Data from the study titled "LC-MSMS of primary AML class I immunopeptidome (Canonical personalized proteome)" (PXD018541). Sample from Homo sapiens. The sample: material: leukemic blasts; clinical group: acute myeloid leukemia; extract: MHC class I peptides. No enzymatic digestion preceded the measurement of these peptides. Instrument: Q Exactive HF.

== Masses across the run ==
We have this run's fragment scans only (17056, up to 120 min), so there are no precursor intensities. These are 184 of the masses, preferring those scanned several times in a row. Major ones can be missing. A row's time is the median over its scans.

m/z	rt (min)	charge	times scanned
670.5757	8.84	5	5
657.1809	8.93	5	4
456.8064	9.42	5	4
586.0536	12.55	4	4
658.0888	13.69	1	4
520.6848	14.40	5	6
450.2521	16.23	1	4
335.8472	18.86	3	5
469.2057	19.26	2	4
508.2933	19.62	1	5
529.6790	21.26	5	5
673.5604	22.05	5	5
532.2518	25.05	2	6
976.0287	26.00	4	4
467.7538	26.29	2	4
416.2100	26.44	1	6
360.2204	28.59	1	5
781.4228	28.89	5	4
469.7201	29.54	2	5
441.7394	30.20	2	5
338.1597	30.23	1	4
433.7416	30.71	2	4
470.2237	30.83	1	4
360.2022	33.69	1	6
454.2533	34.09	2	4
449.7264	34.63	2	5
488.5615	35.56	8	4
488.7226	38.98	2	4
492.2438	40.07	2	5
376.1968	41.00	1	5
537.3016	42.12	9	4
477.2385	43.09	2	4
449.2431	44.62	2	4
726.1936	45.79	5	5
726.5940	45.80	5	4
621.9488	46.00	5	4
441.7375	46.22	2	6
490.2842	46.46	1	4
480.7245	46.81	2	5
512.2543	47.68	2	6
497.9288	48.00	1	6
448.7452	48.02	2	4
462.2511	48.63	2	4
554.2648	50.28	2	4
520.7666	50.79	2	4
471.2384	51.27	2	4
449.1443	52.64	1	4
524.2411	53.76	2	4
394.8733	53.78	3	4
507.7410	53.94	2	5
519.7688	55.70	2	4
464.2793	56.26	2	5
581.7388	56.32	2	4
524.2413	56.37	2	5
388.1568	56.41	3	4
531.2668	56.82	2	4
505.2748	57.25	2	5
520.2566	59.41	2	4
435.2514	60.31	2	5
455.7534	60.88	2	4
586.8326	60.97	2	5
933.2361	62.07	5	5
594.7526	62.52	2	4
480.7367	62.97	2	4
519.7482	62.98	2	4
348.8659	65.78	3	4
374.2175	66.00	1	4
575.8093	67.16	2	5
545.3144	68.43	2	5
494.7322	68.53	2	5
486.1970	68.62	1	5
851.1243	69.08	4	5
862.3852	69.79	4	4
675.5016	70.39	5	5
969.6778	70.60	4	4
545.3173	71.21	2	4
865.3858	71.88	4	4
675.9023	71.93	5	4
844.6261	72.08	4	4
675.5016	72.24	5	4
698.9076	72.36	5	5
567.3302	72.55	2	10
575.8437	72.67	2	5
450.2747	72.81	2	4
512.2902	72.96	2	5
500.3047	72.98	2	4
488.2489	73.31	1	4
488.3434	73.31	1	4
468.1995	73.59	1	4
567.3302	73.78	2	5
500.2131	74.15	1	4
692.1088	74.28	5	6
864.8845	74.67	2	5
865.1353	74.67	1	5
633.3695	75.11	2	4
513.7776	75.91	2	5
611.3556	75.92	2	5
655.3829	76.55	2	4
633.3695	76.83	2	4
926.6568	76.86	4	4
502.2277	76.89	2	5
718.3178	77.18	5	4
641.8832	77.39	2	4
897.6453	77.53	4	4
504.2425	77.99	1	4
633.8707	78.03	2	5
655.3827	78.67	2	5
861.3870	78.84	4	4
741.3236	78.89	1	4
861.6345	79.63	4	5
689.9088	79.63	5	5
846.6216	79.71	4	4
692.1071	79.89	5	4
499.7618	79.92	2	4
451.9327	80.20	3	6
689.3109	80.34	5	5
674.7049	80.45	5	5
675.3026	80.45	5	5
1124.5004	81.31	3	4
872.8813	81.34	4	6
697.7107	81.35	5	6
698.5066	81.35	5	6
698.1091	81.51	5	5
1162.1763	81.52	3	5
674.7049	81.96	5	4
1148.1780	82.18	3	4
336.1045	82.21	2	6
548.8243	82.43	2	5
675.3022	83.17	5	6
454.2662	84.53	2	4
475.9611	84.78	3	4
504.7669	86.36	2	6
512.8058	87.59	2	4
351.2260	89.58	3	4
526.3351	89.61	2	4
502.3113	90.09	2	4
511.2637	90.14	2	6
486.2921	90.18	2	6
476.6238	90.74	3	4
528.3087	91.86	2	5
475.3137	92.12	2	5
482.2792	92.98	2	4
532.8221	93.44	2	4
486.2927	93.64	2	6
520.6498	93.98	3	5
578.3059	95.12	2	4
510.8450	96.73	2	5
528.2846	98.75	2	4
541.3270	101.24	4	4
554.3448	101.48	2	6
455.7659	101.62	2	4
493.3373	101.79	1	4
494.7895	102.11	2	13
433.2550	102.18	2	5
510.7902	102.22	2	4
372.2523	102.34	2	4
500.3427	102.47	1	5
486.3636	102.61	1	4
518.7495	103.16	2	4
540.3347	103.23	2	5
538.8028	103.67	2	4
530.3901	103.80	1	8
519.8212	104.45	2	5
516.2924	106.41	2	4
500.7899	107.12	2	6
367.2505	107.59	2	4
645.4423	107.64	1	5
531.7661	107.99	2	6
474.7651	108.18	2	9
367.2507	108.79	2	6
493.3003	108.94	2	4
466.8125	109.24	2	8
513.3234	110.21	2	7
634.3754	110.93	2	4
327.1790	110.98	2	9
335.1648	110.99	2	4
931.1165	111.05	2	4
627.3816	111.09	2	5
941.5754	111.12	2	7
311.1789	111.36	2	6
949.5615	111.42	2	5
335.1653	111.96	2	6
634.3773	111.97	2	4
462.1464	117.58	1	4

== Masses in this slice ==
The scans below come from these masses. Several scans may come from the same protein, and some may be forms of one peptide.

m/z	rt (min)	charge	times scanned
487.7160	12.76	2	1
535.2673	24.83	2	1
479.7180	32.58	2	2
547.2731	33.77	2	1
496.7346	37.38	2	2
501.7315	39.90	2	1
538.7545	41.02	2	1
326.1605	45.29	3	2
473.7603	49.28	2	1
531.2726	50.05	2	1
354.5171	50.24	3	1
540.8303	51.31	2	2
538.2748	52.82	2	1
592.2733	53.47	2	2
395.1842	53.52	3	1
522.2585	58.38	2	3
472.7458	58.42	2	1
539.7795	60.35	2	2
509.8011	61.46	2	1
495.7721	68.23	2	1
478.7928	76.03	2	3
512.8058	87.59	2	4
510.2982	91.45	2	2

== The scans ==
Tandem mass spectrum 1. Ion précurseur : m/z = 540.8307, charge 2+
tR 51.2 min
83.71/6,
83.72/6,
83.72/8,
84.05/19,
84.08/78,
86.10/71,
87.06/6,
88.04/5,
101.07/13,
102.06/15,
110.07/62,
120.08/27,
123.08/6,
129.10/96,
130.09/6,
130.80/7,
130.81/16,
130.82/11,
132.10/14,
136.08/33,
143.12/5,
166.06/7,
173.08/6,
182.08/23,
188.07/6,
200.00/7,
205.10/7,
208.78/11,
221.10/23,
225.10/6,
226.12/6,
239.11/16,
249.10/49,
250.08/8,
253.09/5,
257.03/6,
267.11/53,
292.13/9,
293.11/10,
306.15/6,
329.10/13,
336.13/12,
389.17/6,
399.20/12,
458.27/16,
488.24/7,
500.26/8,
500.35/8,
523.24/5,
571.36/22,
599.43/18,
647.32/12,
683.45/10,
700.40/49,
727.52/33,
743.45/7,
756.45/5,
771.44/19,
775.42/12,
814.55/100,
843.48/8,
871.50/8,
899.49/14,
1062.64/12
Hits:
#1 EHSKVRLVI: 99%
Source protein: DNA repair protein RAD51 homolog 3 (RAD51C, O43502)
Annotated peaks: 132.10 [y1+], 500.35 [y4+], 599.43 [y5+], 727.52 [y6+], 814.55 [y7+], 267.11 [b2+], 249.10 [b2-H2O+], 336.13 [b3-H2O+], 102.06 [a1+], 239.11 [a2+], 84.05 [E-H2O immonium], 84.08 [K-NH3 immonium], 86.10 [L/I immonium], 110.07 [H immonium]

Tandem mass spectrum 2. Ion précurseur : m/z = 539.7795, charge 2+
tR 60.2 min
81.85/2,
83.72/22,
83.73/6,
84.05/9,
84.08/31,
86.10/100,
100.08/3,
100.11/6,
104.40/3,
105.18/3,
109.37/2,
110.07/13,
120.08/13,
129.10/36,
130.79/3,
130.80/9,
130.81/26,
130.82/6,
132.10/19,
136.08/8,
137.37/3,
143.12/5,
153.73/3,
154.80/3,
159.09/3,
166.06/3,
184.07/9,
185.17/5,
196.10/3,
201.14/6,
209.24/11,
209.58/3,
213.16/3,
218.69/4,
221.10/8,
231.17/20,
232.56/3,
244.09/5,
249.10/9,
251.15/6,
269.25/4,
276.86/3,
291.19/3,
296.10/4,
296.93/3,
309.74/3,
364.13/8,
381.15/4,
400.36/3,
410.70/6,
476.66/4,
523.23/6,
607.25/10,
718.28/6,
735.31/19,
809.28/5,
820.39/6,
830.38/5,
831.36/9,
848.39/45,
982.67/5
Hits:
#1 (pyro)-QHDKDQLVL: 99%
Source protein: Liprin-alpha-1 (PPFIA1, Q13136)
Annotated peaks: 132.10 [y1+], 231.17 [y2+], 249.10 [b2+], 364.13 [b3+], 607.25 [b5+], 735.31 [b6+], 848.39 [b7+], 213.16 [y2-H2O+], 718.28 [b6-NH3+], 830.38 [b7-H2O+], 831.36 [b7-NH3+], 84.05 [a1+], 221.10 [a2+], 820.39 [a7+], 244.09 [DQ internal], 84.08 [K-NH3 immonium], 86.10 [L/I immonium], 110.07 [H immonium]

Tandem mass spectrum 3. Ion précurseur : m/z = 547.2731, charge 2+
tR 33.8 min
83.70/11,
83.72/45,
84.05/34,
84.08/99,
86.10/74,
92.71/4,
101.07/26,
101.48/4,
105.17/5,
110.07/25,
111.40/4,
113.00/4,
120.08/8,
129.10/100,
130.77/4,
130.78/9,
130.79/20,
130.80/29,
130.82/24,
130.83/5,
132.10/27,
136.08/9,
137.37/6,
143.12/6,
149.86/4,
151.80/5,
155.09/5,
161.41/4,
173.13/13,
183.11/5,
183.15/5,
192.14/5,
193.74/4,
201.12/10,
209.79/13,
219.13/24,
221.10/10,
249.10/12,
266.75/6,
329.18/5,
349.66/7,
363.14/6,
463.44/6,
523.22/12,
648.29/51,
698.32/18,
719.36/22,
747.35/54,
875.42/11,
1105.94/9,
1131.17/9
Hits:
#1 (pyro)-QHNREVQSL: 99%
Source protein: GRIP and coiled-coil domain-containing protein 2 (GCC2, Q8IWJ2)
Annotated peaks: 132.10 [y1+], 219.13 [y2+], 249.10 [b2+], 363.14 [b3+], 648.29 [b5+], 747.35 [b6+], 875.42 [b7+], 201.12 [y2-H2O+], 329.18 [y3-H2O+], 84.05 [a1+], 221.10 [a2+], 719.36 [a6+], 86.10 [L/I immonium], 101.07 [Q immonium], 110.07 [H immonium]

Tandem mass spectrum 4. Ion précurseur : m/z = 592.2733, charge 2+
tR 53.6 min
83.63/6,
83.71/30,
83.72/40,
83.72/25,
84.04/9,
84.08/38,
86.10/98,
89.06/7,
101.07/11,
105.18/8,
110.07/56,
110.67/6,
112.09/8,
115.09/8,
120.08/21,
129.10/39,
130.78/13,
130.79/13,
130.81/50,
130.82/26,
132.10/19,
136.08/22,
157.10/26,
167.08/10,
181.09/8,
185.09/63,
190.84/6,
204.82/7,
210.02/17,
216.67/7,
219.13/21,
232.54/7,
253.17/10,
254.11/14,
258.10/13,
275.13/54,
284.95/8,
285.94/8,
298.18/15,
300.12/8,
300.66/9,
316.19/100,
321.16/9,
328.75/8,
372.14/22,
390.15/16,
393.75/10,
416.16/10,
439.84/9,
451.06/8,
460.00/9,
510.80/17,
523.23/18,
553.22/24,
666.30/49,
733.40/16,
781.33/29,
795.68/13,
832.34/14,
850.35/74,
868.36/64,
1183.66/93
Hits:
#1 HHDYIDSPSL: 99%
Source protein: Interferon-induced protein 44 (IFI44, Q8TCB0)
Annotated peaks: 132.10 [y1+], 219.13 [y2+], 316.19 [y3+], 275.13 [b2+], 390.15 [b3+], 553.22 [b4+], 666.30 [b5+], 781.33 [b6+], 868.36 [b7+], 298.18 [y3-H2O+], 372.14 [b3-H2O+], 850.35 [b7-H2O+], 157.10 [SP-CO internal], 167.08 [SP-H2O internal], 185.09 [SP internal], 300.12 [DSP internal], 416.16 [HDY internal], 86.10 [L/I immonium], 110.07 [H immonium], 136.08 [Y immonium]

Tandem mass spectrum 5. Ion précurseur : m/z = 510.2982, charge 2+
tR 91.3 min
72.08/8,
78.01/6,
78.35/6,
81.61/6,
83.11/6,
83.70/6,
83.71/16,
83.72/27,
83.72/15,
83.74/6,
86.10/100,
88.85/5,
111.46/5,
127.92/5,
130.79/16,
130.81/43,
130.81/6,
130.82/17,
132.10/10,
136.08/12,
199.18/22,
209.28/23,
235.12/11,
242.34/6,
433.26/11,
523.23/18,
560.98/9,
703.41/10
Hits:
#1 PHLELLANI: 40%
#2 something unlisted: 60%
Source protein: Roquin-2 (RC3H2, Q9HBD1) (or a close relative), if the peptide is right
Annotated peaks: 132.10 [y1+], 235.12 [b2+], 703.41 [b6+], 86.10 [L/I immonium]

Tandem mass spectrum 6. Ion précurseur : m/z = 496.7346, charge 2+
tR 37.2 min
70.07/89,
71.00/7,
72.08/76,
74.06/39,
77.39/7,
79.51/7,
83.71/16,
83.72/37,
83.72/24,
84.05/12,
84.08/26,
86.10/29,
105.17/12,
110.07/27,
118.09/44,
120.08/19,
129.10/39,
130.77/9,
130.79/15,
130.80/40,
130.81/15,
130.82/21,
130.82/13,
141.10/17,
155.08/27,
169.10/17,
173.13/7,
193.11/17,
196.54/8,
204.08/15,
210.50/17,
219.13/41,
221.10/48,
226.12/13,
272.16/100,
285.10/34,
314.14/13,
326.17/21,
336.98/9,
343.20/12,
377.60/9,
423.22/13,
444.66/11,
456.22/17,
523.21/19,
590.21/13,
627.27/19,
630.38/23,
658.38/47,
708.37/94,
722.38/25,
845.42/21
Hits:
#1 M(ox)HARDFTV: 99%
Source protein: Eukaryotic initiation factor 4A-I (EIF4A1, P60842) (or a close relative)
Annotated peaks: 118.09 [y1+], 219.13 [y2+], 708.37 [y6+], 845.42 [y7+], 423.22 [y7++], 285.10 [b2+], 627.27 [b5+], 314.14 [b5++], 221.10 [b2-CH4SO+], 72.08 [V immonium], 74.06 [T immonium], 110.07 [H immonium], 120.08 [F immonium]

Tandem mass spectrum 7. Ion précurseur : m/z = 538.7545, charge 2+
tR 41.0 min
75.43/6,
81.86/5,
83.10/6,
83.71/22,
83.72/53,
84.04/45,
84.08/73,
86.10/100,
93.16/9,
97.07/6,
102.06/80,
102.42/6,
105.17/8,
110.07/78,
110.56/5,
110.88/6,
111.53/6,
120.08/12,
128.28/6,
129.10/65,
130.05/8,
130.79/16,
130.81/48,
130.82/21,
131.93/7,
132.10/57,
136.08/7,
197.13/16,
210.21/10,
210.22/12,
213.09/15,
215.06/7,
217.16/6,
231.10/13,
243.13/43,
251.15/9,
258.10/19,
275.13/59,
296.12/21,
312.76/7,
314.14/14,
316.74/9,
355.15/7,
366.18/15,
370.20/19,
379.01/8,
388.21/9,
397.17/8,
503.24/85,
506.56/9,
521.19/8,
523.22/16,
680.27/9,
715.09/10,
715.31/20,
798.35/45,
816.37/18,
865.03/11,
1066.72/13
Hits:
#1 HHLDPDTEL: 99%
Source protein: mRNA-capping enzyme (RNGTT, O60942)
Annotated peaks: 132.10 [y1+], 275.13 [b2+], 388.21 [b3+], 503.24 [b4+], 715.31 [b6+], 816.37 [b7+], 243.13 [y2-H2O+], 370.20 [b3-H2O+], 798.35 [b7-H2O+], 213.09 [DP internal], 231.10 [TE internal], 251.15 [HL internal], 296.12 [PDT-H2O internal], 314.14 [PDT internal], 366.18 [HLD internal], 84.04 [E-H2O immonium], 86.10 [L/I immonium], 102.06 [E immonium], 110.07 [H immonium]

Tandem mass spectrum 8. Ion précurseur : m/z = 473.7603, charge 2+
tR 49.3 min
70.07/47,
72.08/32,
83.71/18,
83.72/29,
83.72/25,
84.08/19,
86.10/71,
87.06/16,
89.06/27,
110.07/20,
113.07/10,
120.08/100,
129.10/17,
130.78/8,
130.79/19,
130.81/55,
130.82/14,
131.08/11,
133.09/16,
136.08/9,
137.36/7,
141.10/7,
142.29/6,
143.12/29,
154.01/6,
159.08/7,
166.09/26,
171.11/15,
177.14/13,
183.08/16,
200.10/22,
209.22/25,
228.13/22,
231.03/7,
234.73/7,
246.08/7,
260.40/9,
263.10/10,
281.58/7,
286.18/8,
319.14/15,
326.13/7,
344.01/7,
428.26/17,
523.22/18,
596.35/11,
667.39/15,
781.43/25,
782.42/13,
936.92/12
Hits:
#1 GTIRPAANF: 99%
Source protein: Annexin A7 (ANXA7, P20073)
Annotated peaks: 166.09 [y1+], 159.08 [b2+], 428.26 [b4+], 596.35 [b6+], 667.39 [b7+], 781.43 [b8+], 263.10 [y2-NH3+], 131.08 [a2+], 70.07 [P immonium], 86.10 [L/I immonium], 87.06 [N immonium], 120.08 [F immonium]

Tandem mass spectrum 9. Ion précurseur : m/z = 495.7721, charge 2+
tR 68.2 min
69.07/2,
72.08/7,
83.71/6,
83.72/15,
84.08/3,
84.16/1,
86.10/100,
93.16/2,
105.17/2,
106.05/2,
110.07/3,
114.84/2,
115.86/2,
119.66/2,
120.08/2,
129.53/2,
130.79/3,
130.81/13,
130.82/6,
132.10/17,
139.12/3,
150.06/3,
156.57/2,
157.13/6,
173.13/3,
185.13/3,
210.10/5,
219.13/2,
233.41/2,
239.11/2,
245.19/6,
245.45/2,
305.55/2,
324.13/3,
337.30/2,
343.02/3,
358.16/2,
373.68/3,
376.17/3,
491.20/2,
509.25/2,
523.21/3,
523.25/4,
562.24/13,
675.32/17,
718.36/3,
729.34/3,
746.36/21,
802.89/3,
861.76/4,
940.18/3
Hits:
#1 THHDALAIL: 99%
Source protein: Pro-interleukin-16 (IL16, Q14005)
Annotated peaks: 132.10 [y1+], 245.19 [y2+], 239.11 [b2+], 376.17 [b3+], 491.20 [b4+], 562.24 [b5+], 675.32 [b6+], 746.36 [b7+], 373.68 [b7++], 358.16 [b3-H2O+], 718.36 [a7+], 157.13 [AL-CO internal], 185.13 [AL internal], 324.13 [HDA internal], 86.10 [L/I immonium], 110.07 [H immonium]

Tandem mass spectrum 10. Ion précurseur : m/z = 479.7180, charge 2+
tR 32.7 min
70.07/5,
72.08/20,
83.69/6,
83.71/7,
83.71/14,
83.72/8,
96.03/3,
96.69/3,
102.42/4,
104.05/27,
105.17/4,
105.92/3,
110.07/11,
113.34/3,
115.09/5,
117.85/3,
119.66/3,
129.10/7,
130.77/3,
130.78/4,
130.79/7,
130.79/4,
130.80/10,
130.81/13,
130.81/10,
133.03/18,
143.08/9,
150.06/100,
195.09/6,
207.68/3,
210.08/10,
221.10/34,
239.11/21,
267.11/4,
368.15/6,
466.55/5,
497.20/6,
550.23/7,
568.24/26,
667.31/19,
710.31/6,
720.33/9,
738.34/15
Hits:
#1 THEEAVAAM: 99%
Source protein: Heterogeneous nuclear ribonucleoprotein F (HNRNPF, P52597)
Annotated peaks: 150.06 [y1+], 221.10 [y2+], 720.33 [y7+], 239.11 [b2+], 368.15 [b3+], 497.20 [b4+], 568.24 [b5+], 667.31 [b6+], 738.34 [b7+], 550.23 [b5-H2O+], 115.09 [AA-CO internal], 143.08 [AA internal], 267.11 [HE internal], 72.08 [V immonium], 104.05 [M immonium], 110.07 [H immonium]

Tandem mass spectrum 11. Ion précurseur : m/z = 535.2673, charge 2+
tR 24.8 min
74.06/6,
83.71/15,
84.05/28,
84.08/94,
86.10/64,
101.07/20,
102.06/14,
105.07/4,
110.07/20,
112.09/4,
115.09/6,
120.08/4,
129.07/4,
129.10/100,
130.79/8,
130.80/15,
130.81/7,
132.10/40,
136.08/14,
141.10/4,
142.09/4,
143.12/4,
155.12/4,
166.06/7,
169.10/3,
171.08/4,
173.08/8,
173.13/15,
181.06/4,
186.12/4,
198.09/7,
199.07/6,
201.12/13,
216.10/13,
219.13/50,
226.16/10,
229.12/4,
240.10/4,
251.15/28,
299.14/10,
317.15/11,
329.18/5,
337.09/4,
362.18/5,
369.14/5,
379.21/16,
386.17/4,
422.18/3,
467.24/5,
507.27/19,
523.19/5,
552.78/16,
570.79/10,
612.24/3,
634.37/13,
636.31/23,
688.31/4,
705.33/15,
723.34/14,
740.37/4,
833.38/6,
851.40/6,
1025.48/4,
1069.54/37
Hits:
#1 LHQQESQSL: 99%
Source protein: Integrin alpha-5 (ITGA5, P08648)
Annotated peaks: 132.10 [y1+], 219.13 [y2+], 251.15 [b2+], 379.21 [b3+], 507.27 [b4+], 636.31 [b5+], 723.34 [b6+], 851.40 [b7+], 201.12 [y2-H2O+], 329.18 [y3-H2O+], 362.18 [b3-NH3+], 705.33 [b6-H2O+], 833.38 [b7-H2O+], 386.17 [QQE internal], 84.05 [E-H2O immonium], 86.10 [L/I immonium], 101.07 [Q immonium], 102.06 [E immonium], 110.07 [H immonium]

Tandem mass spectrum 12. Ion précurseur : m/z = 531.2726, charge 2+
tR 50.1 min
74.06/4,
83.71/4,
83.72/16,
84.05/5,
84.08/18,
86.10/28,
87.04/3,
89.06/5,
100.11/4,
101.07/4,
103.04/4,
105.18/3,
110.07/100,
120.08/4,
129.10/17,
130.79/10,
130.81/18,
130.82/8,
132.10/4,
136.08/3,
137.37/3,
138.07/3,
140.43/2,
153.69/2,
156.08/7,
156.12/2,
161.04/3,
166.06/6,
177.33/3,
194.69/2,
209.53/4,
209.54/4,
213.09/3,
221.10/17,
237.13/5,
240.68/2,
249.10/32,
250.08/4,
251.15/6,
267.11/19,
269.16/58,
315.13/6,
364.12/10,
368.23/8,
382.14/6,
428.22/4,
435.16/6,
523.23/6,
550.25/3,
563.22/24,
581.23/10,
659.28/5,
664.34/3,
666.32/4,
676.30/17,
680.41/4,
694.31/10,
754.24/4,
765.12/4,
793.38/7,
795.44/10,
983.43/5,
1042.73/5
Hits:
#1 EHDAQIVHI: 99%
Source protein: Roquin-2 (RC3H2, Q9HBD1)
Annotated peaks: 132.10 [y1+], 269.16 [y2+], 368.23 [y3+], 680.41 [y6+], 795.44 [y7+], 267.11 [b2+], 382.14 [b3+], 581.23 [b5+], 694.31 [b6+], 793.38 [b7+], 251.15 [y2-H2O+], 249.10 [b2-H2O+], 364.12 [b3-H2O+], 435.16 [b4-H2O+], 563.22 [b5-H2O+], 676.30 [b6-H2O+], 666.32 [a6+], 237.13 [VH internal], 315.13 [DAQ internal], 428.22 [DAQI internal], 84.05 [E-H2O immonium], 86.10 [L/I immonium], 101.07 [Q immonium], 110.07 [H immonium]

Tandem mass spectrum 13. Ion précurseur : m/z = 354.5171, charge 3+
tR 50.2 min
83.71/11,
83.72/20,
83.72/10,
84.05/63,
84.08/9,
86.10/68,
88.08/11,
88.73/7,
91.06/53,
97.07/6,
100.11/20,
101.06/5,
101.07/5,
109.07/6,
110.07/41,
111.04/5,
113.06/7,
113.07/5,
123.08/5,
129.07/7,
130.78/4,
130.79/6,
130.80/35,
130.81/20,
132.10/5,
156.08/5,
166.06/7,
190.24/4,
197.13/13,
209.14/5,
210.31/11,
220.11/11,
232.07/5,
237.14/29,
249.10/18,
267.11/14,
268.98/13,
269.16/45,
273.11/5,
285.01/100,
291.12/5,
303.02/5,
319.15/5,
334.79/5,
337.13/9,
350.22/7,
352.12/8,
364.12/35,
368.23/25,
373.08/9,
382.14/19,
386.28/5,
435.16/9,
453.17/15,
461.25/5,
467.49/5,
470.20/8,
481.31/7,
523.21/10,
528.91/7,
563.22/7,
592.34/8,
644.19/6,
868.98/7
Same neutral mass as scan 12, at another charge and at about the same time. Recurring here: that scan's b2+, b3+, y1+, y2+ and y3+.
Hits:
#1 EHDAQIVHI: 99%
Source protein: Roquin-2 (RC3H2, Q9HBD1)
Annotated peaks: 132.10 [y1+], 269.16 [y2+], 368.23 [y3+], 481.31 [y4+], 267.11 [b2+], 382.14 [b3+], 453.17 [b4+], 291.12 [b5++], 350.22 [y3-H2O+], 592.34 [y5-NH3+], 249.10 [b2-H2O+], 364.12 [b3-H2O+], 435.16 [b4-H2O+], 563.22 [b5-H2O+], 84.05 [E-H2O immonium], 86.10 [L/I immonium], 101.07 [Q immonium], 110.07 [H immonium]

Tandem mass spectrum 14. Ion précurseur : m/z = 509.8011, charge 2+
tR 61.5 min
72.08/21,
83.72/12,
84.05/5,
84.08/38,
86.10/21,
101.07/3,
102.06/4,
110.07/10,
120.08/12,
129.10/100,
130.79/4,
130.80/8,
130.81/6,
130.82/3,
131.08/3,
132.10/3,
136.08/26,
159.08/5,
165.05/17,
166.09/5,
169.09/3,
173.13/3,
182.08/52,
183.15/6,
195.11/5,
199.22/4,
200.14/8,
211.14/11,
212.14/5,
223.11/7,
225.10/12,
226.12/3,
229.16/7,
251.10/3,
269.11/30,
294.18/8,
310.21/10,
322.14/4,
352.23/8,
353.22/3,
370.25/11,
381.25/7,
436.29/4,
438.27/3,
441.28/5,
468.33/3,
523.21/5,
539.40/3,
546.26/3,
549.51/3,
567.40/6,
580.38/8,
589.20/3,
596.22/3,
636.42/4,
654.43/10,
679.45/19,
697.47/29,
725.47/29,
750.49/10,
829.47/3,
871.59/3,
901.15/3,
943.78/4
Hits:
#1 KLQPLVASY: 99%
Source protein: KAT8 regulatory NSL complex subunit 1 (KANSL1, Q7Z3B3)
Annotated peaks: 182.08 [y1+], 269.11 [y2+], 370.25 [b3+], 580.38 [b5+], 679.45 [b6+], 750.49 [b7+], 251.10 [y2-H2O+], 322.14 [y3-H2O+], 352.23 [b3-H2O+], 353.22 [b3-NH3+], 310.21 [PLV internal], 381.25 [PLVA internal], 438.27 [QPLV internal], 72.08 [V immonium], 84.05 [Q-NH3 immonium], 84.08 [K-NH3 immonium], 86.10 [L/I immonium], 101.07 [Q immonium], 136.08 [Y immonium]

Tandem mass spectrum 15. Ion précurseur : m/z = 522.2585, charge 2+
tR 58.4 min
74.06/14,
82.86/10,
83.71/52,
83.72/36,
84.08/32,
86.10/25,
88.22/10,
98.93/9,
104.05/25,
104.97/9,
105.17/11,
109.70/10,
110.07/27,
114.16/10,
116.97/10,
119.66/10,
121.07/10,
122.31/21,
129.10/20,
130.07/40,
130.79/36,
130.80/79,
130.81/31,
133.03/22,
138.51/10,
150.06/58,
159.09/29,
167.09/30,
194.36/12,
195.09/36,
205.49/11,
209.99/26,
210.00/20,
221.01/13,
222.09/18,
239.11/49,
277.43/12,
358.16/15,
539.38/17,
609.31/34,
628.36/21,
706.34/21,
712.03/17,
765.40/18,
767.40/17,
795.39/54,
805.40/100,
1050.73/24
Hits:
#1 THVRDWVM: 99%
Source protein: Protein C-ets-1 (ETS1, P14921)
Annotated peaks: 150.06 [y1+], 706.34 [y5+], 805.40 [y6+], 239.11 [b2+], 609.31 [b5+], 795.39 [b6+], 74.06 [a1+], 767.40 [a6+], 104.05 [M immonium], 110.07 [H immonium], 159.09 [W immonium]

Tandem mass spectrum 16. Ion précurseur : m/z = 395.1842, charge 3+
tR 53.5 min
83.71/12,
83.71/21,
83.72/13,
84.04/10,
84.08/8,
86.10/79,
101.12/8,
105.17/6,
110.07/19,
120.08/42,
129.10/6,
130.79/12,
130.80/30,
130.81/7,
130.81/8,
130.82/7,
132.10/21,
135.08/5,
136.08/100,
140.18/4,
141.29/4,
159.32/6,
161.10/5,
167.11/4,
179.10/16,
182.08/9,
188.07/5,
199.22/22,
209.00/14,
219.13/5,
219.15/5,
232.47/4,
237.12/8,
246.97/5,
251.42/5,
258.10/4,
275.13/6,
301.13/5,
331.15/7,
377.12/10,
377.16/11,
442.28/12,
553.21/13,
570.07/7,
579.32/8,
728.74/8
Same neutral mass as scan 4, at another charge and at about the same time. Recurring here: that scan's b2+, b4+, y1+ and y2+.
Hits:
#1 HHDYIDSPSL: 90%
Source protein: Interferon-induced protein 44 (IFI44, Q8TCB0)
Annotated peaks: 132.10 [y1+], 219.13 [y2+], 275.13 [b2+], 553.21 [b4+], 86.10 [L/I immonium], 110.07 [H immonium], 136.08 [Y immonium]

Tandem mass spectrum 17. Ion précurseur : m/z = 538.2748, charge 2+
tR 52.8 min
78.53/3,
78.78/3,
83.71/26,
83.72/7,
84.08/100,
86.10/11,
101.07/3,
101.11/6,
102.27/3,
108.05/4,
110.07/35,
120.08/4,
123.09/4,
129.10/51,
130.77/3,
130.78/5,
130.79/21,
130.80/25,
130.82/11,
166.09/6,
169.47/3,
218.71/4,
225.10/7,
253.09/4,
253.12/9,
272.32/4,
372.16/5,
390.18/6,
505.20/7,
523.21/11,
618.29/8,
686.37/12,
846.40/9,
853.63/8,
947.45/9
Hits:
#1 KTDIIDHSF: 99%
Source protein: GPN-loop GTPase 1 (GPN1, Q9HCN4)
Annotated peaks: 166.09 [y1+], 253.12 [y2+], 390.18 [y3+], 505.20 [y4+], 618.29 [y5+], 846.40 [y7+], 947.45 [y8+], 686.37 [b6+], 372.16 [y3-H2O+], 101.11 [a1+], 84.08 [K-NH3 immonium], 86.10 [L/I immonium], 110.07 [H immonium], 120.08 [F immonium]

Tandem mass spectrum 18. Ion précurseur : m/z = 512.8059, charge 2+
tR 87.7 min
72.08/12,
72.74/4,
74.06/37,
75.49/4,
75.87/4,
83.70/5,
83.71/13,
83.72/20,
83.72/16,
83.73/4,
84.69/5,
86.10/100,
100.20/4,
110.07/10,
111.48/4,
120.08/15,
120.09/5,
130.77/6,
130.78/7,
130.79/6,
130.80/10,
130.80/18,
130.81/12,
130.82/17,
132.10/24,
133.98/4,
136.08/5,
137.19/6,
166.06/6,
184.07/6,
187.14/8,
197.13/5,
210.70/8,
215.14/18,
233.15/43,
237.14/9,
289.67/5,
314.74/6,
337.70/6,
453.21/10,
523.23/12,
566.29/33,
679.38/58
Hits:
#1 VHSEIIITL: 98%
Source protein: Trafficking protein particle complex subunit 11 (TRAPPC11, Q7Z392)
Annotated peaks: 132.10 [y1+], 233.15 [y2+], 237.14 [b2+], 453.21 [b4+], 566.29 [b5+], 679.38 [b6+], 215.14 [y2-H2O+], 72.08 [V immonium], 74.06 [T immonium], 86.10 [L/I immonium], 110.07 [H immonium]

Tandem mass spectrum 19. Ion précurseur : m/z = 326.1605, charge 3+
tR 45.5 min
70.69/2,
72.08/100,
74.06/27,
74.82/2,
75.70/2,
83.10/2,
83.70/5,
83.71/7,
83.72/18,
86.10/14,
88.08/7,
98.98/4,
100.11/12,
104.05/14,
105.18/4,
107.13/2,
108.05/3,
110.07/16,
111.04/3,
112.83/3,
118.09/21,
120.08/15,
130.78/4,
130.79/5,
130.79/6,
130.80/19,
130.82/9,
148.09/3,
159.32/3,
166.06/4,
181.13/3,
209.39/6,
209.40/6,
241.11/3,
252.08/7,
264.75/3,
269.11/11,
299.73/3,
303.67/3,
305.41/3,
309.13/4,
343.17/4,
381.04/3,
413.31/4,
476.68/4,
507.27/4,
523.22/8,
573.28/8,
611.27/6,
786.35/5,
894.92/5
Compared with scan 6, the neutral mass is about 15.99 Da lighter. The peaks in common include that scan's y1+. Shifted by that mass: scan 6's b2+ to 269.11, b5+ to 611.27.
Hits:
#1 MHARDFTV: 90%
Source protein: Eukaryotic initiation factor 4A-I (EIF4A1, P60842) (or a close relative)
Annotated peaks: 118.09 [y1+], 269.11 [b2+], 611.27 [b5+], 241.11 [a2+], 343.17 [ARD internal], 72.08 [V immonium], 74.06 [T immonium], 104.05 [M immonium], 110.07 [H immonium], 120.08 [F immonium]

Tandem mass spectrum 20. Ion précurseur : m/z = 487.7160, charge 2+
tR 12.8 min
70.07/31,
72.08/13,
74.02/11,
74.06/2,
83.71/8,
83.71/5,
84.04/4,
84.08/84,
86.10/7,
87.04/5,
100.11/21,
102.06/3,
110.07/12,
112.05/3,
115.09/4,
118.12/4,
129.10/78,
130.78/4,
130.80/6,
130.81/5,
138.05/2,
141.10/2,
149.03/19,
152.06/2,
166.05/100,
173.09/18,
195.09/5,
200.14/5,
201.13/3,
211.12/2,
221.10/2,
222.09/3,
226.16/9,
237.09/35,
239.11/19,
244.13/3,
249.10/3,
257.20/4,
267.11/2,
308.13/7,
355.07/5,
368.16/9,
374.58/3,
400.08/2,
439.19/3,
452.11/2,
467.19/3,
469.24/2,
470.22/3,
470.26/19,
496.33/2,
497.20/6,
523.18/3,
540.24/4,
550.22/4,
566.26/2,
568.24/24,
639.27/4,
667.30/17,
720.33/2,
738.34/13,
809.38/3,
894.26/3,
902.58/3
Against scan 10, the neutral mass is about 16.00 Da heavier. Shared peaks include that scan's b2+, b3+, b4+, b5+, b6+ and b7+. Moved by the same mass: scan 10's y1+ to 166.05, y2+ to 237.09.
Hits:
#1 THEEAVAAM(ox): 99%
Source protein: Heterogeneous nuclear ribonucleoprotein F (HNRNPF, P52597)
Annotated peaks: 166.05 [y1+], 237.09 [y2+], 308.13 [y3+], 239.11 [b2+], 368.16 [b3+], 497.20 [b4+], 568.24 [b5+], 667.30 [b6+], 738.34 [b7+], 809.38 [b8+], 173.09 [y2-CH4SO+], 244.13 [y3-CH4SO+], 221.10 [b2-H2O+], 550.22 [b5-H2O+], 720.33 [b7-H2O+], 74.06 [a1+], 211.12 [a2+], 540.24 [a5+], 467.19 [HEEA internal], 72.08 [V immonium], 84.04 [E-H2O immonium], 102.06 [E immonium], 110.07 [H immonium]

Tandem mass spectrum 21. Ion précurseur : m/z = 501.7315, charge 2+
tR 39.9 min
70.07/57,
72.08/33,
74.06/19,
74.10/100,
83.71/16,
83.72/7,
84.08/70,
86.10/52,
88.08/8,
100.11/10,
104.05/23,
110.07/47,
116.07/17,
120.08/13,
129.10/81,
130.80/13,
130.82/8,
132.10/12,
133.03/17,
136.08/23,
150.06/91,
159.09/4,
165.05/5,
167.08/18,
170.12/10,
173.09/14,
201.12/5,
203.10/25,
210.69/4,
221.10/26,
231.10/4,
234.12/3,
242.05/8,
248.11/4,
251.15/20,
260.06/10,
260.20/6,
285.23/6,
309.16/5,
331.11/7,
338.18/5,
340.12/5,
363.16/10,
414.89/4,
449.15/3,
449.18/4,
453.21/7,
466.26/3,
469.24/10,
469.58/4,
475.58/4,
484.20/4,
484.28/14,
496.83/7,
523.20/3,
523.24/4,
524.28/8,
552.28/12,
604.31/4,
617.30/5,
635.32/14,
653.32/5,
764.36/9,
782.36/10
Hits:
#1 LHSDVTEAM: 99%
Source protein: Polyadenylate-binding protein 4 (PABPC4, Q13310)
Annotated peaks: 150.06 [y1+], 221.10 [y2+], 251.15 [b2+], 338.18 [b3+], 453.21 [b4+], 552.28 [b5+], 653.32 [b6+], 782.36 [b7+], 635.32 [b6-H2O+], 764.36 [b7-H2O+], 524.28 [a5+], 340.12 [HSD internal], 72.08 [V immonium], 74.06 [T immonium], 86.10 [L/I immonium], 104.05 [M immonium], 110.07 [H immonium]

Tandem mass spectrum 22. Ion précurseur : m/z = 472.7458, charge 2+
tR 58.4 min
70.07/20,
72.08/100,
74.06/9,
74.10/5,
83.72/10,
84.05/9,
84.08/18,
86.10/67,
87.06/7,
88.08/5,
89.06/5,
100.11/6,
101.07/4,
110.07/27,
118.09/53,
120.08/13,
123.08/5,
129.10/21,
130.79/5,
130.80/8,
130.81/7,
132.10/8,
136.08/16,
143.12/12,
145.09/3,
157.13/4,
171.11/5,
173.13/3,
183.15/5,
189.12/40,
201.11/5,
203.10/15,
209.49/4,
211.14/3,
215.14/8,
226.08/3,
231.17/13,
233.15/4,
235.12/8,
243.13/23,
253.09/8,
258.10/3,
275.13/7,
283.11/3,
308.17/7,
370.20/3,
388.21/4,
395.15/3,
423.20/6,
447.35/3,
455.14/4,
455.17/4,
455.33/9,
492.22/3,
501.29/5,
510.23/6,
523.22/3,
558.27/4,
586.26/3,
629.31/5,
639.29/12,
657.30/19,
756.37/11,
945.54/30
Hits:
#1 AVHDSFVAV: 99%
Source protein: Telomere-associated protein RIF1 (RIF1, Q5UIP0)
Annotated peaks: 118.09 [y1+], 189.12 [y2+], 171.11 [b2+], 308.17 [b3+], 423.20 [b4+], 510.23 [b5+], 657.30 [b6+], 756.37 [b7+], 492.22 [b5-H2O+], 639.29 [b6-H2O+], 143.12 [a2+], 629.31 [a6+], 253.09 [HD internal], 72.08 [V immonium], 110.07 [H immonium], 120.08 [F immonium]

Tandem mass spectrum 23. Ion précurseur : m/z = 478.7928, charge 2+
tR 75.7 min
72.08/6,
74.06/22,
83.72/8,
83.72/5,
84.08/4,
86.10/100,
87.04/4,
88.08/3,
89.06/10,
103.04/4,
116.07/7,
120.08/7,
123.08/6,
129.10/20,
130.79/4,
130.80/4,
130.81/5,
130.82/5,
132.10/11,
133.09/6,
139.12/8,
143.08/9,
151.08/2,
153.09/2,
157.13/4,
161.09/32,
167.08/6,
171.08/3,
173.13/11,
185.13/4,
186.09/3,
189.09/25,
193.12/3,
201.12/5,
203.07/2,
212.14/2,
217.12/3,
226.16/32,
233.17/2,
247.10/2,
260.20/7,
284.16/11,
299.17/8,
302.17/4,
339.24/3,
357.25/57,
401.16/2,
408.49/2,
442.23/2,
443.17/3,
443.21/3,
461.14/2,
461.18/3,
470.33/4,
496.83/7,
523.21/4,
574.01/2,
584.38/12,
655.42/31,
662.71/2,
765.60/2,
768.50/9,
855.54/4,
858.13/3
Hits:
#1 TSIANLPKL: 99%
Source protein: Acidic leucine-rich nuclear phosphoprotein 32 family member A (ANP32A, P39687) (or a close relative)
Annotated peaks: 132.10 [y1+], 260.20 [y2+], 357.25 [y3+], 470.33 [y4+], 584.38 [y5+], 655.42 [y6+], 768.50 [y7+], 855.54 [y8+], 189.09 [b2+], 302.17 [b3+], 339.24 [y3-H2O+], 171.08 [b2-H2O+], 284.16 [b3-H2O+], 74.06 [a1+], 161.09 [a2+], 157.13 [IA-CO internal], 173.13 [SI-CO internal], 185.13 [IA internal], 186.09 [AN internal], 201.12 [SI internal], 226.16 [PK internal], 299.17 [IAN internal], 84.08 [K-NH3 immonium], 86.10 [L/I immonium]

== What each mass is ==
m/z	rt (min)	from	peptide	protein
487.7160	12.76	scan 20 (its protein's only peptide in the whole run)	THEEAVAAM(ox)	HNRNPF (rests on one peptide)
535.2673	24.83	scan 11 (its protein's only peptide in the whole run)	LHQQESQSL	ITGA5 (rests on one peptide)
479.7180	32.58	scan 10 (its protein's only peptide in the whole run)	THEEAVAAM	HNRNPF (rests on one peptide)
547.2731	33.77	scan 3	(pyro)-QHNREVQSL	GCC2
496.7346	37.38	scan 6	M(ox)HARDFTV	EIF4A1 (or a close relative)
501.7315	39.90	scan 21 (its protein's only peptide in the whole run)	LHSDVTEAM	PABPC4 (rests on one peptide)
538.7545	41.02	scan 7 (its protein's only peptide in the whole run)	HHLDPDTEL	RNGTT (rests on one peptide)
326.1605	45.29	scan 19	MHARDFTV	EIF4A1 (or a close relative)
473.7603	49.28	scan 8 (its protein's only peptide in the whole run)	GTIRPAANF	ANXA7 (rests on one peptide)
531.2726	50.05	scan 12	EHDAQIVHI	RC3H2
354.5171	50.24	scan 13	EHDAQIVHI	RC3H2
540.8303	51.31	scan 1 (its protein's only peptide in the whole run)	EHSKVRLVI	RAD51C (rests on one peptide)
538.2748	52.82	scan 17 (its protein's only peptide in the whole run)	KTDIIDHSF	GPN1 (rests on one peptide)
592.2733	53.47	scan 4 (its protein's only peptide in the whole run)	HHDYIDSPSL	IFI44 (rests on one peptide)
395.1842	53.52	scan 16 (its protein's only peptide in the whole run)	HHDYIDSPSL	IFI44 (rests on one peptide)
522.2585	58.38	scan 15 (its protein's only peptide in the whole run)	THVRDWVM	ETS1 (rests on one peptide)
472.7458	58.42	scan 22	AVHDSFVAV	RIF1
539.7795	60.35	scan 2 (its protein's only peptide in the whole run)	(pyro)-QHDKDQLVL	PPFIA1 (rests on one peptide)
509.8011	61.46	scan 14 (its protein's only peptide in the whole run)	KLQPLVASY	KANSL1 (rests on one peptide)
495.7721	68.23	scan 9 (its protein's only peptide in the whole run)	THHDALAIL	IL16 (rests on one peptide)
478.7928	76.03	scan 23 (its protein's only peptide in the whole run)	TSIANLPKL	ANP32A (or a close relative) (rests on one peptide)
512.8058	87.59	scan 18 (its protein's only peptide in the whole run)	VHSEIIITL	TRAPPC11 (rests on one peptide)
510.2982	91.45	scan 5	PHLELLANI (only a guess)	RC3H2 (or a close relative), if the peptide is right